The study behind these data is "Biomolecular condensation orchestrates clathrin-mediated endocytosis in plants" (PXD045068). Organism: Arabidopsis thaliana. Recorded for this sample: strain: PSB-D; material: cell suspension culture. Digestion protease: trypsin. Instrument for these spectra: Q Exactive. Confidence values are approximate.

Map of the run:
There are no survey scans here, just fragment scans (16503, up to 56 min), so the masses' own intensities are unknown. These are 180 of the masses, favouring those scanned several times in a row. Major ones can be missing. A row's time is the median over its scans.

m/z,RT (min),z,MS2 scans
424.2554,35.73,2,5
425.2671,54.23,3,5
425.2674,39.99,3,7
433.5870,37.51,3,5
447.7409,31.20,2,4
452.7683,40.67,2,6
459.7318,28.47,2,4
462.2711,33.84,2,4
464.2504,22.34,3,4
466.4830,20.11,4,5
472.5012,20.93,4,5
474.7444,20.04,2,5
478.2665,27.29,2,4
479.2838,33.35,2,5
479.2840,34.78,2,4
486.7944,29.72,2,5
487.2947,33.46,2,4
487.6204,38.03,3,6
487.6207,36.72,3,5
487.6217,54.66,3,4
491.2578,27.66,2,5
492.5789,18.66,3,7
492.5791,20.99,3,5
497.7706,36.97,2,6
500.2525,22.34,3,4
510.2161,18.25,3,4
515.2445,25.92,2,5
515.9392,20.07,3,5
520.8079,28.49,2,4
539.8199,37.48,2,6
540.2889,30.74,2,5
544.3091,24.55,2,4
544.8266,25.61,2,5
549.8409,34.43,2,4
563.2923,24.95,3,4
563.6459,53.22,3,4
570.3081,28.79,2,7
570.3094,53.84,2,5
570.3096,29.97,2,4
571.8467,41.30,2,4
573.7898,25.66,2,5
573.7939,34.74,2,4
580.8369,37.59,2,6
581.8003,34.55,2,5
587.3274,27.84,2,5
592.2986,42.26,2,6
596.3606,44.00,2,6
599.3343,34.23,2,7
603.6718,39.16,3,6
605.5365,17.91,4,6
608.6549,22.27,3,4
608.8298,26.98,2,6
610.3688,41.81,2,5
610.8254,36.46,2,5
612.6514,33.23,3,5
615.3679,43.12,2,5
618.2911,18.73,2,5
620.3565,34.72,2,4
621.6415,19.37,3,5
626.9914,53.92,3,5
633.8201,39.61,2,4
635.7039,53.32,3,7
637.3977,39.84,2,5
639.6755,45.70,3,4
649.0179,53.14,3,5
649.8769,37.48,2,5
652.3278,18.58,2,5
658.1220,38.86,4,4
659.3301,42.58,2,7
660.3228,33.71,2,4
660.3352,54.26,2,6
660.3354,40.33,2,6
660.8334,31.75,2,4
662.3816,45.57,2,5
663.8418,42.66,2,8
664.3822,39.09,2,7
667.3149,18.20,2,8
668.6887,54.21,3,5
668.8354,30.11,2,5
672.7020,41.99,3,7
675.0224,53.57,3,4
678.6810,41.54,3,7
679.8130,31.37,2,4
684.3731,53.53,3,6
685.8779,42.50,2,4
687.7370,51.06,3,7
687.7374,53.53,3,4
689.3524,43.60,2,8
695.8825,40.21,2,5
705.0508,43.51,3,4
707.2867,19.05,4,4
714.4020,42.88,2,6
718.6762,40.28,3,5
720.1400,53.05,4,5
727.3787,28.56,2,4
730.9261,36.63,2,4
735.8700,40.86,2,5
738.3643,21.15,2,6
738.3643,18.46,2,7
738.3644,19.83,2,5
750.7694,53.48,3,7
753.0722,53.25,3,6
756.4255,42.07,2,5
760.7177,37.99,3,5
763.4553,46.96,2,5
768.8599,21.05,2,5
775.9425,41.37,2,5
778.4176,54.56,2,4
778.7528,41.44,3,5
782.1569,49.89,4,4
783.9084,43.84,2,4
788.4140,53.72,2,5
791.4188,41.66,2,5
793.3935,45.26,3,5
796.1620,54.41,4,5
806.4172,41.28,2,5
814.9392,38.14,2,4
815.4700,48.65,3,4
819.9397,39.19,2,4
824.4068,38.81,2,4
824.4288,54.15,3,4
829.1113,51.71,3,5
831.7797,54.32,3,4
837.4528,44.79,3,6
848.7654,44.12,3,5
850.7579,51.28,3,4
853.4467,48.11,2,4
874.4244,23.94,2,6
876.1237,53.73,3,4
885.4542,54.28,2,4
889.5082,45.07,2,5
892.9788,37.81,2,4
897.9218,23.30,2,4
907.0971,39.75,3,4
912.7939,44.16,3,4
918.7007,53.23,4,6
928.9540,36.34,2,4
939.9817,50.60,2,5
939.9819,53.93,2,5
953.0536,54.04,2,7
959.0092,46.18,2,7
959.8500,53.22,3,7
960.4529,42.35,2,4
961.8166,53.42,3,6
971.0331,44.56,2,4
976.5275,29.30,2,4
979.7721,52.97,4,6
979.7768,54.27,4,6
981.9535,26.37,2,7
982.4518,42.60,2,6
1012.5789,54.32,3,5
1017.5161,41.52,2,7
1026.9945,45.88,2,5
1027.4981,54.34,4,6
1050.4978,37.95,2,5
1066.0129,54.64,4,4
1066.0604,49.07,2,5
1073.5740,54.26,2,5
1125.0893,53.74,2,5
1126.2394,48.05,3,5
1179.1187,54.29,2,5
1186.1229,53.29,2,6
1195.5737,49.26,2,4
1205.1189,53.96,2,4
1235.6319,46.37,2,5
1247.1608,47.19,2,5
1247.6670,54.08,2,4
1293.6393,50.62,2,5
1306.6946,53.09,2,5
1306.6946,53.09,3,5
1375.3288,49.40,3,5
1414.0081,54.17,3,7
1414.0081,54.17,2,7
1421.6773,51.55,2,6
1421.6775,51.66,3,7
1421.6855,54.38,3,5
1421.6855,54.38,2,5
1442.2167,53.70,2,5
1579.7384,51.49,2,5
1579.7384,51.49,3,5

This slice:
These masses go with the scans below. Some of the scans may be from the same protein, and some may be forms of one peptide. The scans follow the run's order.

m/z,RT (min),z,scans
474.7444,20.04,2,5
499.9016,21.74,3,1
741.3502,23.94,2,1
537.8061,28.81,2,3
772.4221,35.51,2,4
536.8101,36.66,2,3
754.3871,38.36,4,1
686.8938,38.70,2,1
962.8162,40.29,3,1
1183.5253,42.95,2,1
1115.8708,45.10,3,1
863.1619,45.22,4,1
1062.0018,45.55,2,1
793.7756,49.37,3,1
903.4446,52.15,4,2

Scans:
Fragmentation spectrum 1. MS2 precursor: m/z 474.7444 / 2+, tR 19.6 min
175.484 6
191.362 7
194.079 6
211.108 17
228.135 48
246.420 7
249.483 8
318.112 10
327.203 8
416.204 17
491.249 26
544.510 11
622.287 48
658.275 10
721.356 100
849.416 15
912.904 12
Fragment annotation: 721.356: y7 | 228.135: b2 | 622.287: y6 | 491.249: y5 | 211.108: b2-NH3 | 416.204: y8-H2O 2+ | 849.416: y8 | 318.112: MAD internal | 327.203: b3
Candidate sequences:
1. VQVMADASK (99%)
From: Lysine--tRNA ligase, cytoplasmic (At3g11710, Q9ZPI1)

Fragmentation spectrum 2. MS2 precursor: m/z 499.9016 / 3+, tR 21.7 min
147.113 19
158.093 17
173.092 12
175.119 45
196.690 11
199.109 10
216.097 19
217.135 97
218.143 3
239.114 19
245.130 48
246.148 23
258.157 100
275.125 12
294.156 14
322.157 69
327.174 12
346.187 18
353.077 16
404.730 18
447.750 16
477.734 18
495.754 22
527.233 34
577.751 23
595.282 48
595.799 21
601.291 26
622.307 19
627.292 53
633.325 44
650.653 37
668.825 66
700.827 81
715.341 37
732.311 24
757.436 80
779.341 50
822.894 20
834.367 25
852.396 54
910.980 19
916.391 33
Fragment annotation: 258.157: y2-CH4SO | 217.135: a2 | 700.827: y11 2+ | 322.157: y2 | 668.825: y11-CH4SO 2+ | 852.396: y7-CH4SO | 627.292: y10 2+ | 779.341: y6 | 245.130: b2 | 175.119: y1 | 715.341: y6-CH4SO | 527.233: y8 2+ | 916.391: y7 | 577.751: y9 2+ | 158.093: y1-NH3
Candidate sequences:
1. PFVTHHNDLDM(ox)R (99%)
From: Lysine--tRNA ligase, cytoplasmic (At3g11710, Q9ZPI1)

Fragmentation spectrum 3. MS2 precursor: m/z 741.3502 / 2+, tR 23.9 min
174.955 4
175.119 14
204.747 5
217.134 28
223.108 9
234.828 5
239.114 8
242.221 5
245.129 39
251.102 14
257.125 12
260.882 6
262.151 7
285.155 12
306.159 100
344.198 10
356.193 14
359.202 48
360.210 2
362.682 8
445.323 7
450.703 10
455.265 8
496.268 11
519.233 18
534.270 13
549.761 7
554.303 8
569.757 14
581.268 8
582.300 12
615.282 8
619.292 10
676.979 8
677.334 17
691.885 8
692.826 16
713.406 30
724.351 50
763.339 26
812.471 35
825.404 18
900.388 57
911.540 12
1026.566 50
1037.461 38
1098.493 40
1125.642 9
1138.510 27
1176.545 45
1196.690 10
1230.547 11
Against scan 2, the neutral mass is about 16.00 Da lighter. Shared peaks include scan 2's b2 and y1. Shifted by that mass, divided by the ion's charge: that scan's y2 to 306.159, y6 to 763.339, y8 2+ to 519.233, y9 2+ to 569.757, y10 2+ to 619.292.
Fragment annotation: 306.159: y2 | 1176.545: b10 | 245.129: b2 | 1037.461: y8 | 217.134: a2 | 1138.510: y9 | 763.339: y6 | 519.233: y8 2+ | 692.826: y11 2+ | 175.119: y1 | 569.757: y9 2+ | 534.270: y4 | 582.300: b5 | 619.292: y10 2+ | 450.703: y7 2+ | 344.198: b3 | 239.114: TH internal
Candidate sequences:
1. PFVTHHNDLDMR (99%)
From: Lysine--tRNA ligase, cytoplasmic (At3g11710, Q9ZPI1)

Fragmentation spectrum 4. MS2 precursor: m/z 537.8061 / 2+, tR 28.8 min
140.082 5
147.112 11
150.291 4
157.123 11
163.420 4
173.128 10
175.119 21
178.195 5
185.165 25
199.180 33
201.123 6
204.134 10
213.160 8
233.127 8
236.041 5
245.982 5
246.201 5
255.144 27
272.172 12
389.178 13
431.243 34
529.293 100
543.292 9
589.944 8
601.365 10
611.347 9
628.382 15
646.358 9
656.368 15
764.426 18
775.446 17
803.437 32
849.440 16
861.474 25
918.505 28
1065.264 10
Fragment annotation: 529.293: p-NH3 2+ | 431.243: y7 2+ | 803.437: b7 | 918.505: y8 | 255.144: y2-NH3 | 861.474: y7 | 175.119: y1 | 775.446: a7 | 656.368: b6 | 272.172: y2 | 173.128: LS-CO internal | 543.292: b5 | 201.123: LS internal
Candidate sequences:
1. RGELSIFPR (99%)
From: Lysine--tRNA ligase, cytoplasmic (At3g11710, Q9ZPI1)

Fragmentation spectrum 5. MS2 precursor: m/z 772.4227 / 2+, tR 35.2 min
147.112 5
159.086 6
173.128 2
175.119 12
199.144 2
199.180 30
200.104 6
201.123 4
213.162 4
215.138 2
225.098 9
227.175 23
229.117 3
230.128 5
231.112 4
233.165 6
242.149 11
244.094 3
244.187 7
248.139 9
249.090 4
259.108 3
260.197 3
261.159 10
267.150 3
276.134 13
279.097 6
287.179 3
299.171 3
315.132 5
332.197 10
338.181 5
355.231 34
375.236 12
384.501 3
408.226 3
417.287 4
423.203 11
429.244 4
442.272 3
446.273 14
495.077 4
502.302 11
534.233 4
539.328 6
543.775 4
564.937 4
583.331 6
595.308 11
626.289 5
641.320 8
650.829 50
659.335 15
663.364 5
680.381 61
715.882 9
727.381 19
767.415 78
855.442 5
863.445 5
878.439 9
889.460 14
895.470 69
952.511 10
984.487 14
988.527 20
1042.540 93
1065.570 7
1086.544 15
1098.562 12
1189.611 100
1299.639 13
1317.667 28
Fragment annotation: 1189.611: y10 | 1042.540: y9 | 767.415: y7 | 895.470: y8 | 680.381: y6 | 650.829: y11-NH3 2+ | 355.231: b3 | 199.180: a2 | 1317.667: y11 | 227.175: b2 | 659.335: y11 2+ | 446.273: y4 | 276.134: QF internal | 375.236: y3 | 175.119: y1 | 1098.562: b9 | 595.308: y10 2+ | 502.302: b4 | 242.149: LQ internal | 423.203: QFF internal | 248.139: QF-CO internal | 715.882: y12 2+ | 878.439: y8-NH3 | 583.331: y5 | 663.364: y6-NH3 | 429.244: y4-NH3 | 201.123: SL internal | 173.128: SL-CO internal
Candidate sequences:
1. LLQFFQSPHASLR (99%)
From: Transportin-1 (TRN1, Q8H0U4)

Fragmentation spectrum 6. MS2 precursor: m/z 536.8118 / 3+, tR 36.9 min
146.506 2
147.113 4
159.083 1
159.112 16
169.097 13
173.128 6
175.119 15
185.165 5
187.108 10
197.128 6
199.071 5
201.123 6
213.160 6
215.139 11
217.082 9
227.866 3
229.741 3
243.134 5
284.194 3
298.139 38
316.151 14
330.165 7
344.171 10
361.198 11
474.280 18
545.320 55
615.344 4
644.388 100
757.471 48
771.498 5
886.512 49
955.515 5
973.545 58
Fragment annotation: none made
Candidate sequences: no peptide assigned
Some peaks fit a peptide that may have been co-isolated: VSEIVALWR (2+, m/z 536.81): 175.119: y1 | 187.108: b2 | 316.151: b3 | 361.198: y2 | 474.280: y3 | 545.320: y4 | 644.388: y5 | 757.471: y6 | 886.512: y7 | 973.545: y8

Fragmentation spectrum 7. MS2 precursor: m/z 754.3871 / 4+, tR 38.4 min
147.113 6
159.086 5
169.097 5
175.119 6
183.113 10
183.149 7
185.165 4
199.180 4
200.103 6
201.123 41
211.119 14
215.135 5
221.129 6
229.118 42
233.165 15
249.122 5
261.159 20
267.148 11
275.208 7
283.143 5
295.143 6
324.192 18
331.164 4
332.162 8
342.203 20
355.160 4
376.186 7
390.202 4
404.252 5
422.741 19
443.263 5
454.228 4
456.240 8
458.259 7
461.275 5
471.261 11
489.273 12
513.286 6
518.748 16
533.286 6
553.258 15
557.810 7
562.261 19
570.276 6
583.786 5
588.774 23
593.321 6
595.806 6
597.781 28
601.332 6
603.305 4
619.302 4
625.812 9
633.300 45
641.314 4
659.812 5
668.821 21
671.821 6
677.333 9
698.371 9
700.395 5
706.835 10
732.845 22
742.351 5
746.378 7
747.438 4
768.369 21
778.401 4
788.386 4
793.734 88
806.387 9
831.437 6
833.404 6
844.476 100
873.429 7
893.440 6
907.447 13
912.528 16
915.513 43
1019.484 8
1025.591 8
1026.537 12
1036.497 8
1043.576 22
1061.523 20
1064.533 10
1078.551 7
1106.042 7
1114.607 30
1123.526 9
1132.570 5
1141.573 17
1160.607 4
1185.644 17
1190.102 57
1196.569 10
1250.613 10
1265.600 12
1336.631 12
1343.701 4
Fragment annotation: 844.476: y7 | 793.734: y22 3+ | 1190.102: y22 2+ | 915.513: y8 | 229.118: b2 | 201.123: a2 | 1114.607: y10 | 1043.576: y9 | 261.159: LF internal | 342.203: b3 | 422.741: y7 2+ | 324.192: b3-H2O | 1185.644: y11 | 1141.573: y21 2+ | 233.165: LF-CO internal | 489.273: b4 | 1026.537: y9-NH3 | 267.148: y4 2+ | 471.261: b4-H2O | 698.371: b12-H2O 2+ | 456.240: PAMR internal | 1106.042: y20 2+ | 458.259: y8 2+ | 275.208: y2 | 557.810: y10 2+ | 570.276: PLTEE internal | 593.321: y11 2+ | 200.103: AQ internal | 513.286: y9-H2O 2+ | 147.113: y1 | 295.143: FF internal | 533.286: y4 | 169.097: PA internal | 461.275: a4 | 404.252: y3 | 1132.570: y21-H2O 2+ | 1343.701: y13 | 355.160: PQE internal
Candidate sequences:
1. EVLFFPAMRPPQEESAAAQAPLTEEKK (99%)
From: Lysine--tRNA ligase, cytoplasmic (At3g11710, Q9ZPI1)

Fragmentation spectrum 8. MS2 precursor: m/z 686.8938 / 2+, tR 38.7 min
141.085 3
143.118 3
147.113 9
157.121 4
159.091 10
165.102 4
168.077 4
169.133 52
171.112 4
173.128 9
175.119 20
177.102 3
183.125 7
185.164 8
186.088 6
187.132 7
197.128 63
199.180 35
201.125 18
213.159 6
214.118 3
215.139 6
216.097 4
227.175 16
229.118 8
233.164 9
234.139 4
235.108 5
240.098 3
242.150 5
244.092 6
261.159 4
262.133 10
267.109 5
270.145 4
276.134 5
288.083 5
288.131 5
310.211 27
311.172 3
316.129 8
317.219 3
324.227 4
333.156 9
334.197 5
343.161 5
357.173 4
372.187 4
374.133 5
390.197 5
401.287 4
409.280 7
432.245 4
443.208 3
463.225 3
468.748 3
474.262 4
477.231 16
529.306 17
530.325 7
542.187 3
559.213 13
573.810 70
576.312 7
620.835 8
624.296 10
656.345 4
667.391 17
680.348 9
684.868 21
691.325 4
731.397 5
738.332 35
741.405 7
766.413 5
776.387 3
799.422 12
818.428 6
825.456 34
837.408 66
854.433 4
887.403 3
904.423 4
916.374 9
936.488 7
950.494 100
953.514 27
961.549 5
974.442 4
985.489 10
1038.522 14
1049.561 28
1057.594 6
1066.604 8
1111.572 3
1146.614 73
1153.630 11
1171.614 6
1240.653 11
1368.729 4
Fragment annotation: 950.494: y8 | 1146.614: y10 | 573.810: y10 2+ | 837.408: y7 | 199.180: a2 | 1049.561: y9 | 310.211: LPV internal | 477.231: y4 | 227.175: b2 | 624.296: y5 | 147.113: y1 | 409.280: PVIV internal | 390.197: y3 | 324.227: b3 | 372.187: y3-H2O
Candidate sequences:
1. ILPVIVNFSQDK (99%)
From: Serine/threonine-protein phosphatase 2A 65 kDa regulatory subunit A beta isoform (PP2AA2, Q38950) (or a close relative)

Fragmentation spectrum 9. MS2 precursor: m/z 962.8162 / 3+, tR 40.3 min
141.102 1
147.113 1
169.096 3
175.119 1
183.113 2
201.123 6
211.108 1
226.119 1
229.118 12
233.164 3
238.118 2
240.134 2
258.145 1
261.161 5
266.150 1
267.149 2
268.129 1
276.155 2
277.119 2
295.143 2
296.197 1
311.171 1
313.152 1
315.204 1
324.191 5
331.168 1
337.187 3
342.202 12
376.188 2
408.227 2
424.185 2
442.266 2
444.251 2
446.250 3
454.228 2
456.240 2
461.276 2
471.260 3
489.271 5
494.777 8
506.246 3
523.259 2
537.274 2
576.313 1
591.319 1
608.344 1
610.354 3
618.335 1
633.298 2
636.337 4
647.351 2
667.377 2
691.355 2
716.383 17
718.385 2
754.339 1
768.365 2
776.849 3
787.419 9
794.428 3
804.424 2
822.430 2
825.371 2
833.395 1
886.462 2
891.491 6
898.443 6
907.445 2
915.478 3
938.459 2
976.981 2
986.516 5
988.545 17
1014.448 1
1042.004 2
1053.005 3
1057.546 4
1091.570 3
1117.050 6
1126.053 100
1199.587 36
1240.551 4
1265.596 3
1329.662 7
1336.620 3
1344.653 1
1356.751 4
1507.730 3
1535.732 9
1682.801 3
Against scan 7, this peptide measures about 128.09 Da lighter. Shared peaks include that scan's b2, b3, b4 and y1. Shifted by that mass: that scan's y3 to 276.155 (y2 here), y7 to 716.383 (y6 here), y8 to 787.419 (y7 here), y9 to 915.478 (y8 here), y10 to 986.516 (y9 here).
Fragment annotation: 1126.053: y21 2+ | 1199.587: y22 2+ | 716.383: y6 | 229.118: b2 | 342.202: b3 | 787.419: y7 | 1329.662: y24 2+ | 1117.050: y21-H2O 2+ | 201.123: a2 | 898.443: y17 2+ | 261.161: LF internal | 324.191: b3-H2O | 489.271: b4 | 986.516: y9 | 636.337: b5 | 1057.546: y10 | 915.478: y8 | 506.246: y4 | 1091.570: b9 | 169.096: PA internal | 233.164: LF-CO internal | 471.260: b4-H2O | 1042.004: y19 2+ | 461.276: a4 | 408.227: LFF internal | 456.240: PAMR internal | 804.424: b7 | 295.143: FF internal | 267.149: FF-CO internal | 276.155: y2 | 147.113: y1 | 608.344: a5 | 226.119: PQ internal | 211.108: b2-H2O | 1344.653: y13 | 141.102: PA-CO internal | 258.145: y2-H2O
Candidate sequences:
1. EVLFFPAMRPPQEESAAAQAPLTEEK (99%)
From: Lysine--tRNA ligase, cytoplasmic (At3g11710, Q9ZPI1)

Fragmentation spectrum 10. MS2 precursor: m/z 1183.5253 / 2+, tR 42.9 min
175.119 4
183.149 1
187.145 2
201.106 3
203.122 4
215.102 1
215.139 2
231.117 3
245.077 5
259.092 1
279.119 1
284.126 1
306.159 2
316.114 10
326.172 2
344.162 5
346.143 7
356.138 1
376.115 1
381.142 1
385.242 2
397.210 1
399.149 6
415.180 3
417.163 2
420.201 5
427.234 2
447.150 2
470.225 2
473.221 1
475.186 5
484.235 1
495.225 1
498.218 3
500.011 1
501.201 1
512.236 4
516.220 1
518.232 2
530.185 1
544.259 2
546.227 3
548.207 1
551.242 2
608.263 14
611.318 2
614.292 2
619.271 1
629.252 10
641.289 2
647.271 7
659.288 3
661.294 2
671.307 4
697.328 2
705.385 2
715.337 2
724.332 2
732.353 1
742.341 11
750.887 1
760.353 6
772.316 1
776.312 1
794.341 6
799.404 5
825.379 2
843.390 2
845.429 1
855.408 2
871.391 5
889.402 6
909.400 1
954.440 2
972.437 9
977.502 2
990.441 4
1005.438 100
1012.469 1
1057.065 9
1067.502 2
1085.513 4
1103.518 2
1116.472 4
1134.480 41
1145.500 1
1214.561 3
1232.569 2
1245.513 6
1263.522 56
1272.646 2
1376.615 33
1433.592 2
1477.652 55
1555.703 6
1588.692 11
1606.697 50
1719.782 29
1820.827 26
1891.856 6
Fragment annotation: 1005.438: y8 | 1263.522: y10 | 1477.652: y12 | 1606.697: y13 | 1134.480: y9 | 1376.615: y11 | 1719.782: y14 | 1820.827: y15 | 608.263: y5 | 742.341: b7-H2O | 1588.692: y13-H2O | 316.114: DEA internal | 972.437: b9-H2O | 346.143: b3 | 647.271: b6 | 1245.513: y10-H2O | 1891.856: y16 | 760.353: b7 | 794.341: y6 | 889.402: b8 | 245.077: DE internal | 475.186: b4 | 871.391: b8-H2O | 420.201: y3 | 175.119: y1 | 1116.472: y9-H2O | 203.122: a2 | 1085.513: b10-H2O | 990.441: b9 | 231.117: b2 | 415.180: VDEA internal | 546.227: b5 | 1214.561: b11-H2O | 306.159: y2 | 551.242: y4 | 1232.569: b11 | 417.163: DEAT internal | 187.145: TL-CO internal | 1103.518: b10 | 215.139: TL internal | 732.353: a7 | 473.221: ETLE internal | 215.102: VD internal | 619.271: a6 | 259.092: EE internal
Candidate sequences:
1. MVDEATLETLEEPNWGMNMR (99%)
From: TOM1-like protein 2 (TOL2, Q9LNC6)

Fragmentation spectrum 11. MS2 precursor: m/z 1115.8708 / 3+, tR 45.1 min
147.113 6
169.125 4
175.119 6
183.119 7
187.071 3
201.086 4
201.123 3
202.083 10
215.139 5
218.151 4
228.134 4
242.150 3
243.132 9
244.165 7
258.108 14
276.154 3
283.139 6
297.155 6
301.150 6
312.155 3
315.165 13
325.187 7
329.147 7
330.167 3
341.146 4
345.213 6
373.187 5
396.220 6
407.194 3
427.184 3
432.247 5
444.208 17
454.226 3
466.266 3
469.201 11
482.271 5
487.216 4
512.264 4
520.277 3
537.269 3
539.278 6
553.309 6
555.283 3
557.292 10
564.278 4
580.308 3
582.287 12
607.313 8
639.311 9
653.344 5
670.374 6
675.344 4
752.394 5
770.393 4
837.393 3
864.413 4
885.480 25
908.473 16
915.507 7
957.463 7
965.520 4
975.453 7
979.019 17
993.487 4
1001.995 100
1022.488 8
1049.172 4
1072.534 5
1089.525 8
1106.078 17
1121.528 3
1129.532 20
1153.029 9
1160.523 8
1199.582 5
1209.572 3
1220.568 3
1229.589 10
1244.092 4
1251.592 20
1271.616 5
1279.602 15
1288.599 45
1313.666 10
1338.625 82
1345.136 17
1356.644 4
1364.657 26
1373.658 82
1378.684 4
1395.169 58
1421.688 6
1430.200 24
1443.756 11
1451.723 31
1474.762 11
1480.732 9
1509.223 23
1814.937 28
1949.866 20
Fragment annotation: 1338.625: y24 2+ | 1395.169: y25 2+ | 1451.723: y26 2+ | 1251.592: y22 2+ | 1129.532: y20 2+ | 444.208: b4 | 1279.602: y11 | 315.165: b3 | 557.292: b5 | 202.083: b2 | 1089.525: b20-H2O 2+ | 607.313: y5 | 957.463: y17 2+ | 297.155: b3-H2O | 539.278: b5-H2O | 670.374: b6 | 147.113: y1 | 653.344: b6-NH3 | 276.154: y2 | 312.155: SLE-H2O internal | 427.184: b4-NH3 | 520.277: y4 | 407.194: y3 | 330.167: SLE internal
Candidate sequences:
1. NSLELLSSMLNTEGKPNHTEDDLTVSLMEK (90%)
From: TOM1-like protein 2 (TOL2, Q9LNC6)

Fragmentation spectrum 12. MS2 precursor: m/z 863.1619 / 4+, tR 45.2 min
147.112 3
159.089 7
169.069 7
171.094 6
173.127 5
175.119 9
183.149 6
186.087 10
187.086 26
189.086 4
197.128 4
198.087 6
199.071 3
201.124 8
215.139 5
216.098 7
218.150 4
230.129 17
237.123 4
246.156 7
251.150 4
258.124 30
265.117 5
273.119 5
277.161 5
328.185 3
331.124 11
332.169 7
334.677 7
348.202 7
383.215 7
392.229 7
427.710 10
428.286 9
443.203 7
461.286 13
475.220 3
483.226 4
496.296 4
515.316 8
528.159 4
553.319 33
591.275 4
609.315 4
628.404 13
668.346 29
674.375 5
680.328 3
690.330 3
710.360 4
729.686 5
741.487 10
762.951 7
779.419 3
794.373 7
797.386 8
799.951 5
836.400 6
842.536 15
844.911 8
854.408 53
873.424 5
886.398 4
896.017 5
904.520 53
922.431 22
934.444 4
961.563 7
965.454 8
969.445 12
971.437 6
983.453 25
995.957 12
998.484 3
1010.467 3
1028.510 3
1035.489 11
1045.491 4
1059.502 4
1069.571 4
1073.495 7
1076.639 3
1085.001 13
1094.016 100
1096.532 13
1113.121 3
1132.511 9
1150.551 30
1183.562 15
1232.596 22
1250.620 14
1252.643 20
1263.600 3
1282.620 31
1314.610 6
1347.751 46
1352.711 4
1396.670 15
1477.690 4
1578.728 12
Fragment annotation: 1094.016: y19 2+ | 854.408: y8 | 553.319: y5 | 1282.620: y22 2+ | 1150.551: y20 2+ | 258.124: b2 | 668.346: y6 | 983.453: y9 | 922.431: y16 2+ | 230.129: a2 | 1396.670: y24 2+ | 1183.562: y11 | 1085.001: y19-H2O 2+ | 1096.532: y10 | 1578.728: y14 | 969.445: b9-H2O | 995.957: y17 2+ | 331.124: SQD internal | 427.710: y8 2+ | 186.087: GQ internal | 175.119: y1 | 1132.511: b10-H2O | 965.454: y9-H2O | 201.124: SL internal | 797.386: y7 | 383.215: y3 | 216.098: QS internal | 246.156: y2 | 443.203: b4 | 334.677: y6 2+ | 159.089: immonium W | 836.400: y8-H2O | 198.087: QS-H2O internal | 1314.610: y12 | 173.127: SL-CO internal | 277.161: y5 2+ | 729.686: y19 3+ | 265.117: TY internal | 273.119: GQS internal | 215.139: LT internal | 1045.491: y18 2+ | 609.315: PVFHQ internal | 483.226: y9-H2O 2+ | 197.128: PV internal | 251.150: LH internal | 237.123: TY-CO internal | 1059.502: b18-H2O 2+ | 710.360: PVFHQT internal | 886.398: b8 | 1477.690: y13 | 496.296: y4 | 1263.600: b11
Candidate sequences:
1. AWGQSQDLTYLPVFHQTYMSLEGEN(deam)GLHAR (99%)
From: TOM1-like protein 2 (TOL2, Q9LNC6)

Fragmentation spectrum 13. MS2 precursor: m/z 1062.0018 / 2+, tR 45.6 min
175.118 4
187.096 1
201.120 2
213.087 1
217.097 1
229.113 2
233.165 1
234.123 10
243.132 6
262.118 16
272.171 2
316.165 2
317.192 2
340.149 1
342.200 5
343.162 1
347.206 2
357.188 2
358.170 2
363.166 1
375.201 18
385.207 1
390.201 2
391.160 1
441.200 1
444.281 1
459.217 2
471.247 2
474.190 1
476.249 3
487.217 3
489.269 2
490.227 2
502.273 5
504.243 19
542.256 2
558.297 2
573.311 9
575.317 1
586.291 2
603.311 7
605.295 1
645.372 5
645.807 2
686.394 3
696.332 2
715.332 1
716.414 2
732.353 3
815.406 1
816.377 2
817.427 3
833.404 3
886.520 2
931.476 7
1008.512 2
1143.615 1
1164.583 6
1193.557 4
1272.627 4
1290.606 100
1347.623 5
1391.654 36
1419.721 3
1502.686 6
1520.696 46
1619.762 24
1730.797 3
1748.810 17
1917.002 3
Fragment annotation: 1290.606: y13 | 1520.696: y15 | 1391.654: y14 | 1619.762: y16 | 504.243: b4 | 375.201: b3 | 1748.810: y17 | 262.118: b2 | 234.123: a2 | 573.311: y7 | 931.476: y10 | 603.311: b5 | 243.132: LE internal | 1502.686: y15-H2O | 502.273: y6 | 342.200: LEV internal | 1193.557: y12 | 175.118: y1 | 833.404: b7 | 732.353: b6 | 817.427: y9 | 1730.797: y17-H2O | 476.249: a4 | 487.217: b4-NH3 | 686.394: y8 | 696.332: y14 2+ | 357.188: b3-H2O | 645.807: y13 2+ | 390.201: FLE internal | 586.291: b5-NH3 | 317.192: y3 | 816.377: b7-NH3 | 347.206: a3 | 316.165: MIA internal | 489.269: FLEV internal | 715.332: b6-NH3 | 575.317: a5
Candidate sequences:
1. NFLEVETPMMNMIAGGAAAR (99%)
From: Lysine--tRNA ligase, cytoplasmic (At3g11710, Q9ZPI1)

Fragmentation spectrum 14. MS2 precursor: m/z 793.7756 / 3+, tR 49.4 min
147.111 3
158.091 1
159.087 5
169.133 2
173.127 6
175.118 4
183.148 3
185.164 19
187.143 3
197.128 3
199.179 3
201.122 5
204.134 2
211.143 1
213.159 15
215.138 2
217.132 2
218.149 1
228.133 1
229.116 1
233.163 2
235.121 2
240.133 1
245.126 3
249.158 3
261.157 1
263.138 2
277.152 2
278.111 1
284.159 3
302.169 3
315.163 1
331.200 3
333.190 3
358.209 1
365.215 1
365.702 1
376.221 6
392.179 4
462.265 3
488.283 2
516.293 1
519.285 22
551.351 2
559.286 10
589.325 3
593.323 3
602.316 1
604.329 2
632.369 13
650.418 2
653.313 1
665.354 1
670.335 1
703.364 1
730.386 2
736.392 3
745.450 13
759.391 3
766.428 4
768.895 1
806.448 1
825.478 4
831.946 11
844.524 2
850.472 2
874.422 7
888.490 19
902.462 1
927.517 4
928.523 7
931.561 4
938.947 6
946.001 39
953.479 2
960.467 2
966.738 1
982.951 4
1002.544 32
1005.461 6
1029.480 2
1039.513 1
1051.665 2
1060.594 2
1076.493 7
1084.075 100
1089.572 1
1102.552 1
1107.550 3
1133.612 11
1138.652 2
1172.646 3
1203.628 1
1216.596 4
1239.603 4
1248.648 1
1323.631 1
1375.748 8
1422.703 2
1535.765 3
Fragment annotation: 1084.075: y19 2+ | 946.001: y17 2+ | 1002.544: y18 2+ | 519.285: y5 | 185.164: a2 | 888.490: y16 2+ | 213.159: b2 | 632.369: y6 | 745.450: y7 | 831.946: y15 2+ | 1133.612: y20 2+ | 1375.748: y13 | 173.127: SI-CO internal | 376.221: b3 | 201.122: SI internal | 175.118: y1 | 931.561: y9 | 392.179: YLD internal | 766.428: y14 2+ | 245.126: y2-NH3 | 462.265: y4 | 249.158: YL-CO internal | 759.391: b13-H2O 2+ | 844.524: y8 | 604.329: b5 | 277.152: YL internal | 263.138: VY internal | 1060.594: y10 | 358.209: b3-H2O | 158.091: y1-NH3 | 229.116: LD internal
Candidate sequences:
1. IVYLDIMRPFAESVLLGSISR (99%)
From: ABC1 family protein (At5g24810, F4KIJ2)
Probably mixed in: VPFLDKEFLNVAMSIDPEWK (3+, m/z 793.41): 147.111: y1 | 197.128: b2 | 333.190: y2 | 559.286: y4 | 874.422: y7 | 1005.461: y8 | 1203.628: b10

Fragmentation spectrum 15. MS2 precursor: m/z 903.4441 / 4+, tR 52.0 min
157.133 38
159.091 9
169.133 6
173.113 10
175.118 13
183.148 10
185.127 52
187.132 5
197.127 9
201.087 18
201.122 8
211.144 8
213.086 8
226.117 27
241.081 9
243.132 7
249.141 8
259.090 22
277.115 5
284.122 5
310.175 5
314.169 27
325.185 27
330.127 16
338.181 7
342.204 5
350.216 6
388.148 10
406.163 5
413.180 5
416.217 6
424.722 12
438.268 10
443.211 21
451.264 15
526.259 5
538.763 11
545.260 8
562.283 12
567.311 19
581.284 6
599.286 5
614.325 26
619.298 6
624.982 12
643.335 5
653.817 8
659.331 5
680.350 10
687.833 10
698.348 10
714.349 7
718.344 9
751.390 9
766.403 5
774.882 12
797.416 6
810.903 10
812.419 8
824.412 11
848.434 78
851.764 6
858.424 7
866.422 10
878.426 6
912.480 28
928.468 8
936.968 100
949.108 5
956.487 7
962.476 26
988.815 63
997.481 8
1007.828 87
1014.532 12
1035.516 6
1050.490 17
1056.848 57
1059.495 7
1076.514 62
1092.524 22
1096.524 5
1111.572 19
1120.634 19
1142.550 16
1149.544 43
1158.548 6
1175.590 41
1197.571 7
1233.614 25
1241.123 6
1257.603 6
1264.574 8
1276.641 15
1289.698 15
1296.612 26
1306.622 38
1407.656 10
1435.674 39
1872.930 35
Fragment annotation: 936.968: y15 2+ | 1007.828: y25 3+ | 848.434: y6 | 988.815: y24 3+ | 1076.514: y8 | 1056.848: y26 3+ | 185.127: b2 | 1175.590: y9 | 1435.674: y11 | 1306.622: y10 | 157.133: a2 | 1872.930: y15 | 314.169: b3 | 325.185: VPQ internal | 226.117: PQ internal | 962.476: y7 | 614.325: y4 | 259.090: EE internal | 443.211: b4 | 567.311: PQVLE internal | 1111.572: y18 2+ | 201.087: AE internal | 330.127: AEE internal | 451.264: y3 | 1276.641: y21 2+ | 175.118: y1 | 774.882: y12 2+ | 424.722: y6 2+ | 624.982: y15 3+ | 538.763: y8 2+ | 824.412: y13 2+ | 698.348: PQVLEM internal | 438.268: IVPQ internal | 241.081: EE-H2O internal | 718.344: y11 2+ | 159.091: immonium W | 751.390: y5 | 197.127: VP internal | 653.817: y10 2+ | 243.132: LE internal | 338.181: y2 | 1059.495: y8-NH3 | 350.216: HIV internal | 1241.123: y20 2+ | 169.133: VP-CO internal | 284.122: GPE internal | 413.180: PEW internal | 277.115: EF internal
Candidate sequences:
1. LAEEFGPEWAMQHIVPQVLEMVNNPHYLYR (99%)
From: Serine/threonine-protein phosphatase 2A 65 kDa regulatory subunit A beta isoform (PP2AA2, Q38950)

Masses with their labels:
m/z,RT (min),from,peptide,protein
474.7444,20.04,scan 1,VQVMADASK,At3g11710
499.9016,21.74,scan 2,PFVTHHNDLDM(ox)R,At3g11710
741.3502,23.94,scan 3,PFVTHHNDLDMR,At3g11710
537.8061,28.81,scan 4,RGELSIFPR,At3g11710
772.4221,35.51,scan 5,LLQFFQSPHASLR,TRN1
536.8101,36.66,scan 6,not assigned,-
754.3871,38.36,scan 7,EVLFFPAMRPPQEESAAAQAPLTEEKK,At3g11710
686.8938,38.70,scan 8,ILPVIVNFSQDK,PP2AA2 (or a close relative)
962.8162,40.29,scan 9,EVLFFPAMRPPQEESAAAQAPLTEEK,At3g11710
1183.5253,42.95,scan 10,MVDEATLETLEEPNWGMNMR,TOL2
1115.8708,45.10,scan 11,NSLELLSSMLNTEGKPNHTEDDLTVSLMEK,TOL2
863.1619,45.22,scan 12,AWGQSQDLTYLPVFHQTYMSLEGEN(deam)GLHAR,TOL2
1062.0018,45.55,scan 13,NFLEVETPMMNMIAGGAAAR,At3g11710
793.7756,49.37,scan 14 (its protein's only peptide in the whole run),IVYLDIMRPFAESVLLGSISR,ABC1 family protein (F4KIJ2) (rests on one peptide)
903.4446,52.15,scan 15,LAEEFGPEWAMQHIVPQVLEMVNNPHYLYR,PP2AA2

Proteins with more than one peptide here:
- Scans 1, 2, 3, 4, 7, 9 and 13: 6 peptides of Lysine--tRNA ligase, cytoplasmic (At3g11710, Q9ZPI1). These scans cover residues 168-176, 208-216, 298-329 and 600-626 of its 626 residues.
- Scans 8 and 15: 2 peptides of Serine/threonine-protein phosphatase 2A 65 kDa regulatory subunit A beta isoform (PP2AA2, Q38950). These scans cover residues 242-253 and 463-492 of its 587 residues. 1 of the peptides could also come from a close relative.
- Scans 10, 11 and 12: 3 peptides of TOM1-like protein 2 (TOL2, Q9LNC6). These scans cover residues 41-60, 144-173 and 237-266 of its 383 residues.